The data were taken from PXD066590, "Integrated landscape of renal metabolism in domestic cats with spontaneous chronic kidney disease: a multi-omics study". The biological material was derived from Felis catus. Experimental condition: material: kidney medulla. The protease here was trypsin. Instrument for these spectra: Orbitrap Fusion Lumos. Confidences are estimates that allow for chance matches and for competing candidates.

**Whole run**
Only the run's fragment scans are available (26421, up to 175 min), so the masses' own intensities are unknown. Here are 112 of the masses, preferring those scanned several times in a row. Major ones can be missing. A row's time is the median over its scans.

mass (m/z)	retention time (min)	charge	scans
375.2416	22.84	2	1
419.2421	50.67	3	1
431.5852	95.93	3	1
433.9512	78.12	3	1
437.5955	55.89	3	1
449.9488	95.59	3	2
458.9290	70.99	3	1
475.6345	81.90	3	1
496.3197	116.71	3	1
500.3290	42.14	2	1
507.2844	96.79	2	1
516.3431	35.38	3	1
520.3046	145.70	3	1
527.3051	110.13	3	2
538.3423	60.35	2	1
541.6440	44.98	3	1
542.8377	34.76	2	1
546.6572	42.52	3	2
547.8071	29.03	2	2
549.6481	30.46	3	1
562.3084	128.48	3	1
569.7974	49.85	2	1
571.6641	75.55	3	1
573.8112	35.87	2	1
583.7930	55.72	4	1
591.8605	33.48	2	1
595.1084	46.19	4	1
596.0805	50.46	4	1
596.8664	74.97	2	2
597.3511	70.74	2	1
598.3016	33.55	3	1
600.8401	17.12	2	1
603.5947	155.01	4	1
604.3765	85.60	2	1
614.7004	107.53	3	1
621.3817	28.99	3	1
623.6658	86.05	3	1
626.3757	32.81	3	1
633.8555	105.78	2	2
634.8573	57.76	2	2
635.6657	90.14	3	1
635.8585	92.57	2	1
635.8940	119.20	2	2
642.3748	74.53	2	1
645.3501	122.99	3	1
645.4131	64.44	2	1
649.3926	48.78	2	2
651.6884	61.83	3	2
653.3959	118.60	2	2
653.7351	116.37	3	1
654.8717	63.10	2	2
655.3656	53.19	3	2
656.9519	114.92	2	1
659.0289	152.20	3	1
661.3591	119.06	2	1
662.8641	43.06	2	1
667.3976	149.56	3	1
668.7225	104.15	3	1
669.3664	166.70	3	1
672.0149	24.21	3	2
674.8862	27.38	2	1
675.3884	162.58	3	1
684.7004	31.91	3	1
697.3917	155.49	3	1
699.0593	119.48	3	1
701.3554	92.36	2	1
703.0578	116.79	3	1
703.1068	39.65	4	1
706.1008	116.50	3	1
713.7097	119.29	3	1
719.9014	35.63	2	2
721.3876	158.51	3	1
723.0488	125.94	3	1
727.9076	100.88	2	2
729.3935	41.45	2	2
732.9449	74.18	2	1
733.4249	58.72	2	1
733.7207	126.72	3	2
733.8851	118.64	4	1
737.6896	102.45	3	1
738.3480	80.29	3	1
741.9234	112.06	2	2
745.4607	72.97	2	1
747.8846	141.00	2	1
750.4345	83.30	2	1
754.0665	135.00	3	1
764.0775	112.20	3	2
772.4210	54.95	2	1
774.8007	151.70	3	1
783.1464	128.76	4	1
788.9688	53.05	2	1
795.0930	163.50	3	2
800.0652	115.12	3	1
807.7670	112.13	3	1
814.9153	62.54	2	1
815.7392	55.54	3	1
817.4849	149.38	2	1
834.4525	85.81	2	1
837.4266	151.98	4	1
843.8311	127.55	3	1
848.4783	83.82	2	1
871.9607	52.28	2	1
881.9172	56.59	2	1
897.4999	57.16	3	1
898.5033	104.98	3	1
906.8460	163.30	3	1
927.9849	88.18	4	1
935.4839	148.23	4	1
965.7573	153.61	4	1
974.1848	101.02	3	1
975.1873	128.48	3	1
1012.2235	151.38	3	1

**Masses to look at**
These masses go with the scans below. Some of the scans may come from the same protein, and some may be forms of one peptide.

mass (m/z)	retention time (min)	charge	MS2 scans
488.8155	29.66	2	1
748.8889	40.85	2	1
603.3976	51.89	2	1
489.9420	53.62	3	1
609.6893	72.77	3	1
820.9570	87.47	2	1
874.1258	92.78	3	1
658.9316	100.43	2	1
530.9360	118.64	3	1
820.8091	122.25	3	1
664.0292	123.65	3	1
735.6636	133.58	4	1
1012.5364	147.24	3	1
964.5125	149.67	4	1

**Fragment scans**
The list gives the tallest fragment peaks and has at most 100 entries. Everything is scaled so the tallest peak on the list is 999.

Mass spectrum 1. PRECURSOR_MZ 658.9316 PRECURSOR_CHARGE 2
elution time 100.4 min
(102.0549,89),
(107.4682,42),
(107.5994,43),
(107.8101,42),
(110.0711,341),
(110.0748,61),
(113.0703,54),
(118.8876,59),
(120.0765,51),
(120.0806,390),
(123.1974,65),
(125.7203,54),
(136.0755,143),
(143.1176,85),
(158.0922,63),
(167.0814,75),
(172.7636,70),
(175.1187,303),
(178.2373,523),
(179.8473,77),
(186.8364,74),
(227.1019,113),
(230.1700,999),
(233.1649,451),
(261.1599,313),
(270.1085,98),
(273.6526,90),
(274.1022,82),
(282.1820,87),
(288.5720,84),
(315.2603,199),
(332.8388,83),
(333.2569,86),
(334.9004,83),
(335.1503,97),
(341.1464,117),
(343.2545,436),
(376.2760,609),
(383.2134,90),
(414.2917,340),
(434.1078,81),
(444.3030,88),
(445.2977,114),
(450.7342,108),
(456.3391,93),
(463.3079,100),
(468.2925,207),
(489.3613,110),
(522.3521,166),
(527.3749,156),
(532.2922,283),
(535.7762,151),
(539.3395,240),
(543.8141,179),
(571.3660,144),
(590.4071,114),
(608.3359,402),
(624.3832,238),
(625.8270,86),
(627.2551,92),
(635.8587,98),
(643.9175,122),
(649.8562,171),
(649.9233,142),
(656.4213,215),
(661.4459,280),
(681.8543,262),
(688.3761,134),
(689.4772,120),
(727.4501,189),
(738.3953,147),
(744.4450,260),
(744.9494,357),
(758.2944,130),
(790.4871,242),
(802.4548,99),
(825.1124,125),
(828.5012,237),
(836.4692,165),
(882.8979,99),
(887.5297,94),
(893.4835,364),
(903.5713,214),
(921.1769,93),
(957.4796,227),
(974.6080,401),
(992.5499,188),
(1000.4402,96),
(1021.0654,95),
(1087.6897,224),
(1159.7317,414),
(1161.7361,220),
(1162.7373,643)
Peak identities: 376.2760 (y1), 489.3613 (y2), 590.4071 (y3), 661.4459 (y4), 790.4871 (y5), 903.5713 (y6), 974.6080 (y7), 343.2545 (b1), 414.2917 (b2), 527.3749 (b3), 656.4213 (b4), 727.4501 (b5), 828.5012 (b6), 315.2603 (a1), 649.9233 (precursor-H2O 2+), 102.0549 (immonium E), 230.1700 (whole tag)
Proposed sequence: (+229.16)-LALEATIK(+229.16)
Chance of being right: 0.99
Next best: none close

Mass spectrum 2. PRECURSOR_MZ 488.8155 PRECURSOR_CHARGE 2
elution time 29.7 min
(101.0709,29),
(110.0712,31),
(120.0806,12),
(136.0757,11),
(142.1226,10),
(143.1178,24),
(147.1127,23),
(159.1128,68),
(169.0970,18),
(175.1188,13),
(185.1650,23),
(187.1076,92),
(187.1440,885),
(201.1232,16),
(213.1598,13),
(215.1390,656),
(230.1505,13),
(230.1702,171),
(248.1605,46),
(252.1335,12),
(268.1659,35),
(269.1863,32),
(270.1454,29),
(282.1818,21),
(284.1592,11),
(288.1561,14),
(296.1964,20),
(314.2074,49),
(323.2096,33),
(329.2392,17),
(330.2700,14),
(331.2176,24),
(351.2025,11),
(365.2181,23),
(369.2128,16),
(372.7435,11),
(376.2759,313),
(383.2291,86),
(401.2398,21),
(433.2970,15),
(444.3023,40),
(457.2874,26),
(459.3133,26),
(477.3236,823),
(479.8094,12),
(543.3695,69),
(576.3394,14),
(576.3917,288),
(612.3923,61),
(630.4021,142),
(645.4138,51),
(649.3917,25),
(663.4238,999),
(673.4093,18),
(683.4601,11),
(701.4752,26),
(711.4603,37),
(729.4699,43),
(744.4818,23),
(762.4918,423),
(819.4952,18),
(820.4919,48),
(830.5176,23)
Peak identities: 376.2759 (y1), 477.3236 (y2), 576.3917 (y3), 663.4238 (y4), 762.4918 (y5), 215.1390 (b2), 314.2074 (b3), 401.2398 (b4), 459.3133 (y2-H2O), 645.4138 (y4-H2O), 323.2096 (y4-H2O 2+), 744.4818 (y5-H2O), 372.7435 (y5-H2O 2+), 296.1964 (b3-H2O), 383.2291 (b4-H2O), 187.1440 (a2), 479.8094 (precursor-H2O 2+), 159.1128 (internal VS-CO), 169.0970 (internal VS-H2O), 185.1650 (internal LV-CO), 187.1076 (internal VS), 201.1232 (internal VT), 213.1598 (internal LV), 270.1454 (internal SVT-H2O), 288.1561 (internal SVT), 230.1702 (whole tag)
Proposed sequence: TLVSVTK(+229.16)
Chance of being right: 0.98
Next best: none close

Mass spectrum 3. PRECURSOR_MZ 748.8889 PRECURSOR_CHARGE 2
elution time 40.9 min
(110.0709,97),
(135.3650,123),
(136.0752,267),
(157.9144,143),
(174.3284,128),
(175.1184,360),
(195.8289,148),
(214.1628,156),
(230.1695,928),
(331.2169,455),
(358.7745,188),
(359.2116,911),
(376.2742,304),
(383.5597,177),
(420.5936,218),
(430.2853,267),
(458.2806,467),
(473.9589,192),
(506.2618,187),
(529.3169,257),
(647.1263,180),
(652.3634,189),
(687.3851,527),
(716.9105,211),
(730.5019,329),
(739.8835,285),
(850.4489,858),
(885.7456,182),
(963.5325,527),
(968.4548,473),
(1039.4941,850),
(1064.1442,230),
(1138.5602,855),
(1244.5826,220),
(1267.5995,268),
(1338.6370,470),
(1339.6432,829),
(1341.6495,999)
Peak identities: 175.1184 (y1), 968.4548 (y8), 1039.4941 (y9), 1138.5602 (y10), 359.2116 (b1), 458.2806 (b2), 529.3169 (b3), 687.3851 (b5), 850.4489 (b6), 963.5325 (b7), 331.2169 (a1), 430.2853 (a2), 739.8835 (precursor-H2O 2+), 136.0752 (immonium Y), 230.1695 (whole tag)
Proposed sequence: (+229.16)-EVAGTYLC(+57.02)QAR
Chance of being right: 0.99
Next best: none close

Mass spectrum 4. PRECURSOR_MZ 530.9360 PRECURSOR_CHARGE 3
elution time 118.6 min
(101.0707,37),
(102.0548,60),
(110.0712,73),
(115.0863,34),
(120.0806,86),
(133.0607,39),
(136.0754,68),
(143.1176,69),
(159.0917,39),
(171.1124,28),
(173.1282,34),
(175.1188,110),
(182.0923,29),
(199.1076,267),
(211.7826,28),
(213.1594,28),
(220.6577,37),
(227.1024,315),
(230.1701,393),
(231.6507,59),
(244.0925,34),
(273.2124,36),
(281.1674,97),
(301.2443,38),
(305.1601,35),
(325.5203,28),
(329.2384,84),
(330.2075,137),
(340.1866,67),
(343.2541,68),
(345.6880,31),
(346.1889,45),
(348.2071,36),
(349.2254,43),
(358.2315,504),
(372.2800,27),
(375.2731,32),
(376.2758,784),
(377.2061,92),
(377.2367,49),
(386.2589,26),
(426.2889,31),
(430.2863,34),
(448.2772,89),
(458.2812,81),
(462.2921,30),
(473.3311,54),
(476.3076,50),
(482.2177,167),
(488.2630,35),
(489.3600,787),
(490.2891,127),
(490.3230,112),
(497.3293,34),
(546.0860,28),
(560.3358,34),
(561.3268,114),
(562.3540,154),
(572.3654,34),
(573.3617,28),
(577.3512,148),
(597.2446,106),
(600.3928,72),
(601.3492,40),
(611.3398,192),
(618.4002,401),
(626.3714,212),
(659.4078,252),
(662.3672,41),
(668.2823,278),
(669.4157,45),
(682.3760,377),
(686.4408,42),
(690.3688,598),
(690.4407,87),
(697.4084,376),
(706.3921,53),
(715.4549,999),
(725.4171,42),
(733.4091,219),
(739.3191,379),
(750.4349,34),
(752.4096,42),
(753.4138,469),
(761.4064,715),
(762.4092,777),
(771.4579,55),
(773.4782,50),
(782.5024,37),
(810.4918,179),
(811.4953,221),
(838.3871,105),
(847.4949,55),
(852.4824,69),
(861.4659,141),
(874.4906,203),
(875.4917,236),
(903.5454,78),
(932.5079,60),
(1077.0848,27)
Peak identities: 175.1188 (y1), 482.2177 (y3), 597.2446 (y4), 668.2823 (y5), 739.3191 (y6), 838.3871 (y7), 448.2772 (b2), 611.3398 (b3), 682.3760 (b4), 753.4138 (b5), 852.4824 (b6), 305.1601 (y2-NH3), 273.2124 (a1), 725.4171 (a5), 120.0806 (immonium F), 136.0754 (immonium Y), 230.1701 (whole tag)
Proposed sequence: (+229.16)-AFYAAVAADC(+57.02)FR
Chance of being right: 0.98
Next best: none close
Another precursor seems to contribute: (+229.16)-M(+15.99)IAEALPELK(+229.16) (3+), giving 376.2758 (y1), 489.3600 (y2), 490.2891 (b2), 561.3268 (b3), 618.4002 (y3), 690.3688 (b4), 715.4549 (y4), 761.4064 (b5), 874.4906 (b6)

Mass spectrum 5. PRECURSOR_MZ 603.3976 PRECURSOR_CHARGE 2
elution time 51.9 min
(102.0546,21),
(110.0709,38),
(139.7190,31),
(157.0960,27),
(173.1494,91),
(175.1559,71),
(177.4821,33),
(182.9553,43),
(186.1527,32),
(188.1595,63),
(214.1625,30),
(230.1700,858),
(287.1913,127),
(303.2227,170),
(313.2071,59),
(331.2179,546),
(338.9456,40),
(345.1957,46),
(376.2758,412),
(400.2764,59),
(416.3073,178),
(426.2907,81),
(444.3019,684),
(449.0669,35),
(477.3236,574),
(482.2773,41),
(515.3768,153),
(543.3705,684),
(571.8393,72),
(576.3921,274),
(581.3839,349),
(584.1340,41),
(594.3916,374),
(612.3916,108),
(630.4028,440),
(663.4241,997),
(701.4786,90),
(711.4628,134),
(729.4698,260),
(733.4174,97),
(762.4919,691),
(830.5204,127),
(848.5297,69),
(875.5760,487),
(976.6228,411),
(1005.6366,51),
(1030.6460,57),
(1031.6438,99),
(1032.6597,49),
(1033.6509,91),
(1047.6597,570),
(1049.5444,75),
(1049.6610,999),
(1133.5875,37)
Against scan 2, the neutral mass is about 229.16 Da heavier. The peaks in common include scan 2's y1, y2, y3, y4 and y5. Shifted by that mass: that scan's b2 to 444.3019, b3 to 543.3705, b4 to 630.4028.
Peak identities: 376.2758 (y1), 477.3236 (y2), 576.3921 (y3), 663.4241 (y4), 762.4919 (y5), 875.5760 (y6), 331.2179 (b1), 444.3019 (b2), 543.3705 (b3), 630.4028 (b4), 729.4698 (b5), 830.5204 (b6), 426.2907 (b2-H2O), 612.3916 (b4-H2O), 711.4628 (b5-H2O), 303.2227 (a1), 416.3073 (a2), 515.3768 (a3), 701.4786 (a5), 594.3916 (precursor-H2O 2+), 230.1700 (whole tag)
Proposed sequence: (+229.16)-TLVSVTK(+229.16)
Chance of being right: 0.99
Next best: none close

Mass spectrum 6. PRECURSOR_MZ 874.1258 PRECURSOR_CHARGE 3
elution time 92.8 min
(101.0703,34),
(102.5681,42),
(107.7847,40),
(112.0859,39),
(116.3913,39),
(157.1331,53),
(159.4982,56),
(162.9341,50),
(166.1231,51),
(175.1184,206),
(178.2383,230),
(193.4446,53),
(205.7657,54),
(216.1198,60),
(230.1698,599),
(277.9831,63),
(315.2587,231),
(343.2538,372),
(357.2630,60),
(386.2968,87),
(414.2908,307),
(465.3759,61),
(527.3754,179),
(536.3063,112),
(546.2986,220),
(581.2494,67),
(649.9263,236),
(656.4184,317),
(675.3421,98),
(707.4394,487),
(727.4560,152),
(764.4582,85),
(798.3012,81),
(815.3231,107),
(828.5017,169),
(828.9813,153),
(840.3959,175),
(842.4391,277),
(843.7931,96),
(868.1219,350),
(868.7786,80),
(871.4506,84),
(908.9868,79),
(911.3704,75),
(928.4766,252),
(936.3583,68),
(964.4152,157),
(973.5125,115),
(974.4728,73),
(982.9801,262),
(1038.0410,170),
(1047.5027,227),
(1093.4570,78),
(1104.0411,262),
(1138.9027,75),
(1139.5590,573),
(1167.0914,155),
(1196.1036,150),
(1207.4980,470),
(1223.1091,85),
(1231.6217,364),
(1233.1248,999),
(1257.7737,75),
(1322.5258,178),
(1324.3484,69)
Relative to scan 1, the neutral mass is about 1303.51 Da heavier. Shared peaks include scan 1's b1, b2, b3, b4, b5 and b6.
Peak identities: 175.1184 (y1), 546.2986 (y6), 675.3421 (y7), 964.4152 (y9), 1093.4570 (y10), 1207.4980 (y11), 1322.5258 (y12), 840.3959 (y13 2+), 982.9801 (y16 2+), 1047.5027 (y17 2+), 1104.0411 (y18 2+), 1139.5590 (y19 2+), 343.2538 (b1), 414.2908 (b2), 527.3754 (b3), 656.4184 (b4), 727.4560 (b5), 828.5017 (b6), 649.9263 (b8 2+), 707.4394 (b9 2+), 764.4582 (b10 2+), 828.9813 (b11 2+), 973.5125 (b13 2+), 1038.0410 (b14 2+), 1167.0914 (b18 2+), 974.4728 (y16-NH3 2+), 315.2587 (a1), 386.2968 (a2), 868.1219 (precursor-H2O 3+), 112.0859 (immonium R-NH3), 230.1698 (whole tag)
Proposed sequence: (+229.16)-LALEATIK(+229.16)DNEC(+57.02)EEGSGGIR
Chance of being right: 0.99
Next best: none close

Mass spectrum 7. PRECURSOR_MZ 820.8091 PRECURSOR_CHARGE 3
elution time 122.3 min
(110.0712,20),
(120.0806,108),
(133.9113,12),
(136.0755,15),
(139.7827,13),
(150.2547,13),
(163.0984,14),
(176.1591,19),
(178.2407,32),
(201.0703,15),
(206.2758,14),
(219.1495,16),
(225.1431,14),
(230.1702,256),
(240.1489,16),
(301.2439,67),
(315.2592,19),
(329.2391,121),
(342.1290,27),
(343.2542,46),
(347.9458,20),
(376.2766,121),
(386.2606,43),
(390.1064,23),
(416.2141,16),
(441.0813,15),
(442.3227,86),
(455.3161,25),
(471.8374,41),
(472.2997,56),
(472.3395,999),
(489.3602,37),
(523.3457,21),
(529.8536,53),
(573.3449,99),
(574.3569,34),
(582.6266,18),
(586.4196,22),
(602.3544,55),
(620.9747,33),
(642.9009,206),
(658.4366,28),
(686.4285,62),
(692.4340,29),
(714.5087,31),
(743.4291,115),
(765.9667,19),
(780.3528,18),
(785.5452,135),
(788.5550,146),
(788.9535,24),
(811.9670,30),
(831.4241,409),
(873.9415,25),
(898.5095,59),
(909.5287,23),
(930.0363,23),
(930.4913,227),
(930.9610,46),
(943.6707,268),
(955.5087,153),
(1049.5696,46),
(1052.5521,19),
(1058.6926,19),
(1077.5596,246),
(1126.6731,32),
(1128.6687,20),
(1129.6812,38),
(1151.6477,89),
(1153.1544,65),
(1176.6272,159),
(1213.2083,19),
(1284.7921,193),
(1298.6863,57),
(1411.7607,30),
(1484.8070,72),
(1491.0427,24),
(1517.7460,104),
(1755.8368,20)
Peak identities: 376.2766 (y1), 489.3602 (y2), 943.6707 (y4), 472.3395 (y4 2+), 1058.6926 (y5), 529.8536 (y5 2+), 1284.7921 (y7), 642.9009 (y7 2+), 692.4340 (y8 2+), 765.9667 (y9 2+), 930.0363 (y13 2+), 329.2391 (b1), 442.3227 (b2), 602.3544 (b3), 831.4241 (b6), 930.4913 (b7), 1077.5596 (b8), 1176.6272 (b9), 1517.7460 (b12), 301.2439 (a1), 574.3569 (a3), 1049.5696 (a8), 342.1290 (internal PED), 390.1064 (internal C(+57.02)GGD), 455.3161 (internal PK(+229.16)), 909.5287 (internal PEDPK(+229.16)L), 120.0806 (immonium F), 230.1702 (whole tag)
Proposed sequence: (+229.16)-VLC(+57.02)GGDVFVPEDPK(+229.16)LK(+229.16)
Chance of being right: 0.99
Next best: none close

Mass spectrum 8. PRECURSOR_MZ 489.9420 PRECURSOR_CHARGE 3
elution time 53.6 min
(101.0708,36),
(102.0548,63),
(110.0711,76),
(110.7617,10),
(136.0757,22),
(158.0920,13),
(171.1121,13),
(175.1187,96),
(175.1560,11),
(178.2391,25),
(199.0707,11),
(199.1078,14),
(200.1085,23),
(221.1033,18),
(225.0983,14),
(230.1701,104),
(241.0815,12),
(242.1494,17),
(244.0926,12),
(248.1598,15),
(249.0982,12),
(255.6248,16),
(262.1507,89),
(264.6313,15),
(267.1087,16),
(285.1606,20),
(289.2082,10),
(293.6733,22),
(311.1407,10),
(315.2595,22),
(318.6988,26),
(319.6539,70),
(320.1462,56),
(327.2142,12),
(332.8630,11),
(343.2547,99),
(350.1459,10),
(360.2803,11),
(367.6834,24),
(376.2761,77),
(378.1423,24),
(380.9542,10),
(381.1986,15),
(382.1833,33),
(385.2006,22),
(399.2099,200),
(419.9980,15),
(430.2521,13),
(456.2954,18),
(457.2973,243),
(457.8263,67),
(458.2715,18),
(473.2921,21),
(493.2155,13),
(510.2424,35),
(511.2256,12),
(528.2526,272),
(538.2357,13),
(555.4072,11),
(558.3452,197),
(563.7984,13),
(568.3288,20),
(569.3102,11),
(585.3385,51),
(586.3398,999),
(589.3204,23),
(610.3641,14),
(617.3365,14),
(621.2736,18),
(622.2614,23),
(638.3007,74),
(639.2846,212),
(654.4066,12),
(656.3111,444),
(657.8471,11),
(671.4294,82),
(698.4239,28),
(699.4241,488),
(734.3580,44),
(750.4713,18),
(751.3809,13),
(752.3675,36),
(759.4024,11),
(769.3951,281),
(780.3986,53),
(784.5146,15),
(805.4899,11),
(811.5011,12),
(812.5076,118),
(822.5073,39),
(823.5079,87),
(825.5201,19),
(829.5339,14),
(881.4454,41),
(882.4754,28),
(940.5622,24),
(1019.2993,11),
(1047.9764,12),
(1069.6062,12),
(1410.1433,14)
Peak identities: 175.1187 (y1), 262.1507 (y2), 399.2099 (y3), 200.1085 (y3 2+), 528.2526 (y4), 264.6313 (y4 2+), 656.3111 (y5), 769.3951 (y6), 385.2006 (y6 2+), 882.4754 (y7), 343.2547 (b1), 457.2973 (b2), 586.3398 (b3), 699.4241 (b4), 812.5076 (b5), 940.5622 (b6), 1069.6062 (b7), 158.0920 (y1-NH3), 381.1986 (y3-H2O), 382.1833 (y3-NH3), 510.2424 (y4-H2O), 511.2256 (y4-NH3), 255.6248 (y4-H2O 2+), 638.3007 (y5-H2O), 639.2846 (y5-NH3), 319.6539 (y5-H2O 2+), 320.1462 (y5-NH3 2+), 751.3809 (y6-H2O), 752.3675 (y6-NH3), 568.3288 (b3-H2O), 569.3102 (b3-NH3), 315.2595 (a1), 558.3452 (a3), 671.4294 (a4), 784.5146 (a5), 225.0983 (internal HS), 242.1494 (internal LQ), 244.0926 (internal NE), 249.0982 (internal EH-H2O), 267.1087 (internal EH), 101.0708 (immonium Q), 102.0548 (immonium E), 110.0711 (immonium H), 230.1701 (whole tag)
Proposed sequence: (+229.16)-LNELLQEHSR
Chance of being right: 0.99
Next best: none close

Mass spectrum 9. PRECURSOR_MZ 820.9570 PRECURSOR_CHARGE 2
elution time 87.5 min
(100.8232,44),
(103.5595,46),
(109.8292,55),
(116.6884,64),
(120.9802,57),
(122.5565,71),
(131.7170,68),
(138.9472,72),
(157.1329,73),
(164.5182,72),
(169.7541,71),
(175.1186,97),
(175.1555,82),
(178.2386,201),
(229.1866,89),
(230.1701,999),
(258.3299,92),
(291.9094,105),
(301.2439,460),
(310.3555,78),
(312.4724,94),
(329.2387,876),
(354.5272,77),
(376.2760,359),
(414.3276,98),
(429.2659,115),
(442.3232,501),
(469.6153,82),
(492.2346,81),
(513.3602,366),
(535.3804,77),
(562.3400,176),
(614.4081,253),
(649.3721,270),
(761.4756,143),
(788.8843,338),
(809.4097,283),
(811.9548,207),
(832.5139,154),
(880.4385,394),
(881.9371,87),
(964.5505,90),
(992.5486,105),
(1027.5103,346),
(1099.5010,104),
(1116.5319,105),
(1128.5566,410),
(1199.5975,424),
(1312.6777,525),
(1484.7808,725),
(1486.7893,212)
Peak identities: 376.2760 (y1), 562.3400 (y3), 649.3721 (y4), 809.4097 (y5), 880.4385 (y6), 1027.5103 (y7), 1128.5566 (y8), 1199.5975 (y9), 1312.6777 (y10), 329.2387 (b1), 442.3232 (b2), 513.3602 (b3), 614.4081 (b4), 761.4756 (b5), 832.5139 (b6), 992.5486 (b7), 301.2439 (a1), 414.3276 (a2), 964.5505 (a7), 811.9548 (precursor-H2O 2+), 230.1701 (whole tag)
Proposed sequence: (+229.16)-VIATFAC(+57.02)SGEK(+229.16)
Chance of being right: 0.99
Next best: none close

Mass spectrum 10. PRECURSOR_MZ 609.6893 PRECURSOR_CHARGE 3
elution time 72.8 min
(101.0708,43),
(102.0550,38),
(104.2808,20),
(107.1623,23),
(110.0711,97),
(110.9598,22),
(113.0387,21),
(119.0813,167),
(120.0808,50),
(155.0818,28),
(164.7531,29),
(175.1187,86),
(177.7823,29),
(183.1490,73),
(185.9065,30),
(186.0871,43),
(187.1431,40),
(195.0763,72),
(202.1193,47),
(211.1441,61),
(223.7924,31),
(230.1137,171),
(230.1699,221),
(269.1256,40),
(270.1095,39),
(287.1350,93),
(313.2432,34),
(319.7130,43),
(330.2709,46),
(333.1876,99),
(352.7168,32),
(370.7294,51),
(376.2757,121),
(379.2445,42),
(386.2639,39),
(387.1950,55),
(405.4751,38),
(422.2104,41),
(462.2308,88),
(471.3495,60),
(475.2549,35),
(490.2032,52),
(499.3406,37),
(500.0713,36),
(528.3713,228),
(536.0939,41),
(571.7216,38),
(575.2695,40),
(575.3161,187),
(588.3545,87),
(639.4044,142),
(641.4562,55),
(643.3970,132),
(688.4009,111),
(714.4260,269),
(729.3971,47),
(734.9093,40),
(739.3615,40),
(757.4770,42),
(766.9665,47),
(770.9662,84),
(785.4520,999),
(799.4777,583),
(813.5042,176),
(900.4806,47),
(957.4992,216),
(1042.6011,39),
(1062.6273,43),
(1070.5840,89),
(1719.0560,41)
Peak identities: 175.1187 (y1), 333.1876 (y3), 462.2308 (y4), 575.3161 (y5), 688.4009 (y6), 785.4520 (y7), 900.4806 (y8), 957.4992 (y9), 1070.5840 (y10), 714.4260 (y11 2+), 770.9662 (y12 2+), 799.4777 (y13 2+), 230.1137 (b2), 287.1350 (b3), 757.4770 (b5), 379.2445 (b5 2+), 1042.6011 (b8), 269.1256 (b3-H2O), 270.1095 (b3-NH3), 370.7294 (b5-NH3 2+), 202.1193 (a2), 183.1490 (internal PL-CO), 186.0871 (internal QG), 211.1441 (internal PL), 471.3495 (internal IK(+229.16)), 528.3713 (internal GIK(+229.16)), 641.4562 (internal GIK(+229.16)I), 643.3970 (internal K(+229.16)IGD), 101.0708 (immonium Q), 102.0550 (immonium E), 230.1699 (whole tag)
Proposed sequence: TQGIK(+229.16)IGDPLLEGTR
Chance of being right: 0.99
Next best: none close

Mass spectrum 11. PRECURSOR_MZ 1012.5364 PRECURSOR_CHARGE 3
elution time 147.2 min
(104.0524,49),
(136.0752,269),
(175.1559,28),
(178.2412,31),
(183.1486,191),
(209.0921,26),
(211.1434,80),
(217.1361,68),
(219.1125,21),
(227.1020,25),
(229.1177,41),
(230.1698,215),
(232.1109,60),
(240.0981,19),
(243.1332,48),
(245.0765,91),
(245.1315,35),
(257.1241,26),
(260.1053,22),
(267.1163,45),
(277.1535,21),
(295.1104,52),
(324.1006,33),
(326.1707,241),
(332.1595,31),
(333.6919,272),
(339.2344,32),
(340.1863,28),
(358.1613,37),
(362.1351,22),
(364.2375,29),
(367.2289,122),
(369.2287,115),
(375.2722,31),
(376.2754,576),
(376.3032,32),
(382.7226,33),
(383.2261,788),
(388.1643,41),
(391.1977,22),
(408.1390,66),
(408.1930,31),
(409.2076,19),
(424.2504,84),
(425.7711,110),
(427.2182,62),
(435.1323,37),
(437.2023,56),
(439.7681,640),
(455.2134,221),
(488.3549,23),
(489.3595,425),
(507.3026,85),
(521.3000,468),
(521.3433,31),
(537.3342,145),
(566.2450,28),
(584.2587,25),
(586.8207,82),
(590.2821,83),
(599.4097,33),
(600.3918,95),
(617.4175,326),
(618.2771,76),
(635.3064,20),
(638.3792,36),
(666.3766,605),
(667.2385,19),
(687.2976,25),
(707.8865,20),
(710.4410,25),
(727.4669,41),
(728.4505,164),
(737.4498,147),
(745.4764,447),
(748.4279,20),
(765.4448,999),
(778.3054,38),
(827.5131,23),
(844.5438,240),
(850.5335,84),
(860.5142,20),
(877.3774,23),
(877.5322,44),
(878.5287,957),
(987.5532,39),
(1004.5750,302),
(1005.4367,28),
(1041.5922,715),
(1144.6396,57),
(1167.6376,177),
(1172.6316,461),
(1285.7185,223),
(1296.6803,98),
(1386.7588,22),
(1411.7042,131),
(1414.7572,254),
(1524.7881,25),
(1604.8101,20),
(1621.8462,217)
Peak identities: 376.2754 (y1), 489.3595 (y2), 617.4175 (y3), 745.4764 (y4), 844.5438 (y5), 1004.5750 (y6), 1167.6376 (y7), 1296.6803 (y8), 1411.7042 (y9), 1524.7881 (y10), 1621.8462 (y11), 367.2289 (b1), 424.2504 (b2), 537.3342 (b3), 666.3766 (b4), 333.6919 (b4 2+), 765.4448 (b5), 383.2261 (b5 2+), 878.5287 (b6), 439.7681 (b6 2+), 1041.5922 (b7), 521.3000 (b7 2+), 1172.6316 (b8), 586.8207 (b8 2+), 1285.7185 (b9), 1414.7572 (b10), 707.8865 (b10 2+), 599.4097 (y3-H2O), 600.3918 (y3-NH3), 727.4669 (y4-H2O), 728.4505 (y4-NH3), 827.5131 (y5-NH3), 987.5532 (y6-NH3), 1604.8101 (y11-NH3), 860.5142 (b6-H2O), 339.2344 (a1), 638.3792 (a4), 737.4498 (a5), 850.5335 (a6), 1144.6396 (a8), 1386.7588 (a10), 183.1486 (internal PI-CO), 209.0921 (internal EP-H2O), 211.1434 (internal PI), 217.1361 (internal MI-CO), 227.1020 (internal EP), 229.1177 (internal EV), 232.1109 (internal C(+57.02)V-CO), 243.1332 (internal LE), 245.0765 (internal DE), 245.1315 (internal MI), 257.1241 (internal QQ), 260.1053 (internal C(+57.02)V), 267.1163 (internal YM-CO), 277.1535 (internal IY), 295.1104 (internal YM), 324.1006 (internal YC(+57.02)), 326.1707 (internal PID), 340.1863 (internal IEP), 358.1613 (internal IDE), 388.1643 (internal C(+57.02)VQ), 408.1390 (internal DEY), 408.1930 (internal IYM), 455.2134 (internal EPID), 618.2771 (internal PIDEY), 778.3054 (internal PIDEYC(+57.02)), 104.0524 (immonium M), 136.0752 (immonium Y), 230.1698 (whole tag)
Proposed sequence: (+229.16)-HGLEVIYMIEPIDEYC(+57.02)VQQLK(+229.16)
Chance of being right: 0.99
Next best: none close

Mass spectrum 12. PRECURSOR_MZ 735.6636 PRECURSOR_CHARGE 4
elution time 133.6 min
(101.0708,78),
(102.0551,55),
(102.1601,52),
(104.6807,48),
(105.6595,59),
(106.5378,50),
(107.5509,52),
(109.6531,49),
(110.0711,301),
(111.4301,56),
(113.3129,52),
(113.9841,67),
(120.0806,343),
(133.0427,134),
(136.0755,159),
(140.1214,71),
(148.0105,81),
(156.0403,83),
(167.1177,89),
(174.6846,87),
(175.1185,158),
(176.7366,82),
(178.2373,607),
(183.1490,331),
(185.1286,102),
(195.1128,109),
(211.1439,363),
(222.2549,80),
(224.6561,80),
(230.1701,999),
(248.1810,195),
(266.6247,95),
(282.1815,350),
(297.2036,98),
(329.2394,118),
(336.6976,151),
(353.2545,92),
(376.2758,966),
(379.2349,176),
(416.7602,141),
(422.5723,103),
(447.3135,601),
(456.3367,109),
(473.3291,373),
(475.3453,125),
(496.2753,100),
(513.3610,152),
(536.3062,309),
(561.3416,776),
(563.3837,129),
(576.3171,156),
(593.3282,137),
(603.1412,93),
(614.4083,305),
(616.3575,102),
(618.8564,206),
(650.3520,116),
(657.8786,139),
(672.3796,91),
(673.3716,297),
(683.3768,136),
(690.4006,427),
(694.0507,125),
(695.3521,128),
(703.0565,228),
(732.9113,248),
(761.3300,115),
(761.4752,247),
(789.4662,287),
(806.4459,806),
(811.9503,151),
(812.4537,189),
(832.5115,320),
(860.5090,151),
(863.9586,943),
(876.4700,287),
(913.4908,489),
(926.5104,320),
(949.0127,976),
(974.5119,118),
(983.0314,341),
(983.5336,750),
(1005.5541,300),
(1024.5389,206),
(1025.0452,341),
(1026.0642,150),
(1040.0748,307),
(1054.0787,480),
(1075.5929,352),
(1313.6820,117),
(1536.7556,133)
Peak identities: 376.2758 (y1), 447.3135 (y2), 690.4006 (y4), 789.4662 (y5), 860.5090 (y6), 329.2394 (b1), 513.3610 (b3), 614.4083 (b4), 761.4752 (b5), 832.5115 (b6), 811.9503 (b11 2+), 876.4700 (b12 2+), 983.0314 (b14 2+), 672.3796 (y4-H2O), 673.3716 (y4-NH3), 336.6976 (y4-H2O 2+), 974.5119 (b14-NH3 2+), 101.0708 (immonium Q), 102.0551 (immonium E), 120.0806 (immonium F), 133.0427 (immonium C(cam)), 230.1701 (whole tag), 812.4537 (b11 2+ isotope), 983.5336 (b14 2+ isotope)
Proposed sequence: (+229.16)-VIATFAC(+57.02)SGEK(+229.16)EVNLAVQDAK(+229.16) with an M+2 precursor
Chance of being right: 0.85
Next best: (+229.16)-VIATFAC(+57.02)SGEK(+229.16)EVN(+0.98)LAVQDAK(+229.16) with an M+1 precursor (0.15)
A deamidated peptide is hard to tell from a heavier isotope of the unmodified one.

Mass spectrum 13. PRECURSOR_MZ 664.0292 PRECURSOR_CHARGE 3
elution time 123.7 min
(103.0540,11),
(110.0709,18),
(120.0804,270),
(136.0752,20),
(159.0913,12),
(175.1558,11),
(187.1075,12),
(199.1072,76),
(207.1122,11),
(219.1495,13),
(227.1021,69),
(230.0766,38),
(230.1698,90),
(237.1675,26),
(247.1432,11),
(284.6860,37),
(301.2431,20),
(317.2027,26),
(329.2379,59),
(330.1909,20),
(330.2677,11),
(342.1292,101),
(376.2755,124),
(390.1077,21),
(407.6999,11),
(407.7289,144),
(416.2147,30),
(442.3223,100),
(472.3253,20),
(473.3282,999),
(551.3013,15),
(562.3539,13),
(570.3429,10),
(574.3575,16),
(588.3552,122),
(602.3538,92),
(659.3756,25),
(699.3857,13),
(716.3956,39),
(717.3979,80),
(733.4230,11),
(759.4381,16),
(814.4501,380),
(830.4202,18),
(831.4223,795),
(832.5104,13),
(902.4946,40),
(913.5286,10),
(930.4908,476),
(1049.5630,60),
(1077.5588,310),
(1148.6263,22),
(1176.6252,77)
Compared with scan 7, this peptide measures about 470.34 Da lighter. Recurring here: that scan's b1, b2, b3, b6, b7, b8, b9 and y1. Shifted by that mass, divided by the ion's charge: that scan's y4 to 473.3282 (y2 here), y4 2+ to 237.1675 (y2 2+ here), y5 to 588.3552 (y3 here), y7 to 814.4501 (y5 here), y7 2+ to 407.7289 (y5 2+ here).
Peak identities: 376.2755 (y1), 473.3282 (y2), 237.1675 (y2 2+), 588.3552 (y3), 717.3979 (y4), 814.4501 (y5), 407.7289 (y5 2+), 329.2379 (b1), 442.3223 (b2), 602.3538 (b3), 659.3756 (b4), 716.3956 (b5), 831.4223 (b6), 930.4908 (b7), 1077.5588 (b8), 1176.6252 (b9), 570.3429 (y3-H2O), 699.3857 (y4-H2O), 301.2431 (a1), 574.3575 (a3), 902.4946 (a7), 1049.5630 (a8), 1148.6263 (a9), 199.1072 (internal PE-CO), 219.1495 (internal VF-CO), 227.1021 (internal PE), 230.0766 (internal GGD), 247.1432 (internal VF), 342.1292 (internal PED), 390.1077 (internal C(+57.02)GGD), 120.0804 (immonium F), 230.1698 (whole tag)
Proposed sequence: (+229.16)-VLC(+57.02)GGDVFVPEDPK(+229.16)
Chance of being right: 0.99
Next best: none close

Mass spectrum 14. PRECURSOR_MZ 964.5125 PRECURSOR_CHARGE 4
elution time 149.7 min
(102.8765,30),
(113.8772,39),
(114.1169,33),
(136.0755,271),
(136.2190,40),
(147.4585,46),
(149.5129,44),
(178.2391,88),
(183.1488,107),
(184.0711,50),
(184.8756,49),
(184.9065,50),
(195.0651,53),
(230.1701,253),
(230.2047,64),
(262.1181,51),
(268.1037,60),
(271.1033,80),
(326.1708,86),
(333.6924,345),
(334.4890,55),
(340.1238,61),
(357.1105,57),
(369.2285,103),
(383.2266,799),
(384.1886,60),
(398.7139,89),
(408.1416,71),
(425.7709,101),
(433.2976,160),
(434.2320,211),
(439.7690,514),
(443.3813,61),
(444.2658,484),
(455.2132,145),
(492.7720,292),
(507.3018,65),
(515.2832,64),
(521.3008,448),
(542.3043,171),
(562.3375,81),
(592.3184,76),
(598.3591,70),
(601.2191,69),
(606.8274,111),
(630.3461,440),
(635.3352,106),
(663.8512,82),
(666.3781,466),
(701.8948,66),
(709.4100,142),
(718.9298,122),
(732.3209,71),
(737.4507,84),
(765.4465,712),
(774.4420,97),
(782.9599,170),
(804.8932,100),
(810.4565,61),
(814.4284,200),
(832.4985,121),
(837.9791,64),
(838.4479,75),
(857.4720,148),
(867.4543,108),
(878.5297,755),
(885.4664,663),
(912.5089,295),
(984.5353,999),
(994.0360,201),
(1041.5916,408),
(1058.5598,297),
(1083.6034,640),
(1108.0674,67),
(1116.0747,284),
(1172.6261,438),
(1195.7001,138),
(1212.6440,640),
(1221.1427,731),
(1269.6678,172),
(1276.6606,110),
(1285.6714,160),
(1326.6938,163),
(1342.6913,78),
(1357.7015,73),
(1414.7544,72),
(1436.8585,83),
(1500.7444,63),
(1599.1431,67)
Compared with scan 11, the neutral mass is about 819.43 Da heavier. Recurring here: that scan's b5, b5 2+, b6, b6 2+, b7, b7 2+, b8 and b10. Moved by the same mass: that scan's y1 to 1195.7001 (y6 here), y3 to 1436.8585 (y8 here).
Peak identities: 433.2976 (y2), 562.3375 (y3), 709.4100 (y4), 838.4479 (y5), 1195.7001 (y6), 598.3591 (y6 2+), 1436.8585 (y8), 718.9298 (y8 2+), 782.9599 (y9 2+), 832.4985 (y10 2+), 912.5089 (y11 2+), 994.0360 (y12 2+), 1058.5598 (y13 2+), 1116.0747 (y14 2+), 1221.1427 (y16 2+), 814.4284 (y16 3+), 1285.6714 (y17 2+), 666.3781 (b4), 333.6924 (b4 2+), 765.4465 (b5), 383.2266 (b5 2+), 878.5297 (b6), 439.7690 (b6 2+), 1041.5916 (b7), 521.3008 (b7 2+), 1172.6261 (b8), 1414.7544 (b10), 774.4420 (y9-NH3 2+), 1276.6606 (y17-H2O 2+), 737.4507 (a5), 326.1708 (internal PID), 408.1416 (internal DEY), 455.2132 (internal EPID), 136.0755 (immonium Y), 230.1701 (whole tag)
Proposed sequence: (+229.16)-HGLEVIYMIEPIDEYC(+57.02)VQQLK(+229.16)EFEGK(+229.16)
Chance of being right: 0.99
Next best: none close

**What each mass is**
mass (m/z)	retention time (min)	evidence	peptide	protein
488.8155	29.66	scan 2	TLVSVTK(+229.16)	HSP90AA1
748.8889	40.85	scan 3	(+229.16)-EVAGTYLC(+57.02)QAR	ICAM1
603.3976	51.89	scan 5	(+229.16)-TLVSVTK(+229.16)	HSP90AA1
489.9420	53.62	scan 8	(+229.16)-LNELLQEHSR	SLC12A1
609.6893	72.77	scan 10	TQGIK(+229.16)IGDPLLEGTR	ALDH9A1
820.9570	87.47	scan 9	(+229.16)-VIATFAC(+57.02)SGEK(+229.16)	ALDH9A1
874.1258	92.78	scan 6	(+229.16)-LALEATIK(+229.16)DNEC(+57.02)EEGSGGIR	SLC12A1
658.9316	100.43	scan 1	(+229.16)-LALEATIK(+229.16)	SLC12A1
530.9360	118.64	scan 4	(+229.16)-AFYAAVAADC(+57.02)FR	SLC12A1
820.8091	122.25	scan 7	(+229.16)-VLC(+57.02)GGDVFVPEDPK(+229.16)LK(+229.16)	ALDH9A1
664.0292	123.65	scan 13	(+229.16)-VLC(+57.02)GGDVFVPEDPK(+229.16)	ALDH9A1
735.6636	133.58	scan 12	(+229.16)-VIATFAC(+57.02)SGEK(+229.16)EVNLAVQDAK(+229.16) with an M+2 precursor	ALDH9A1
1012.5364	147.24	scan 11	(+229.16)-HGLEVIYMIEPIDEYC(+57.02)VQQLK(+229.16)	HSP90AA1
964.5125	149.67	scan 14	(+229.16)-HGLEVIYMIEPIDEYC(+57.02)VQQLK(+229.16)EFEGK(+229.16)	HSP90AA1

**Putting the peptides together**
- Scans 1, 4, 6 and 8: 4 peptides of Solute carrier family 12 member 1 (SLC12A1, A0ABI7XXG8). These scans cover residues 779-790, 872-891 and 1072-1081 of its 1132 residues.
- Scans 2, 5, 11 and 14: 3 peptides of Heat shock protein 90 alpha family class A member 1 (HSP90AA1, A0ABI7XXT9). These scans cover residues 570-602 of its 788 residues.
- Scans 7, 9, 10, 12 and 13: 5 peptides of Aldehyde dehydrogenase domain-containing protein (ALDH9A1, A0ABI7W1M2). These scans cover residues 63-83, 336-350 and 377-392 of its 518 residues.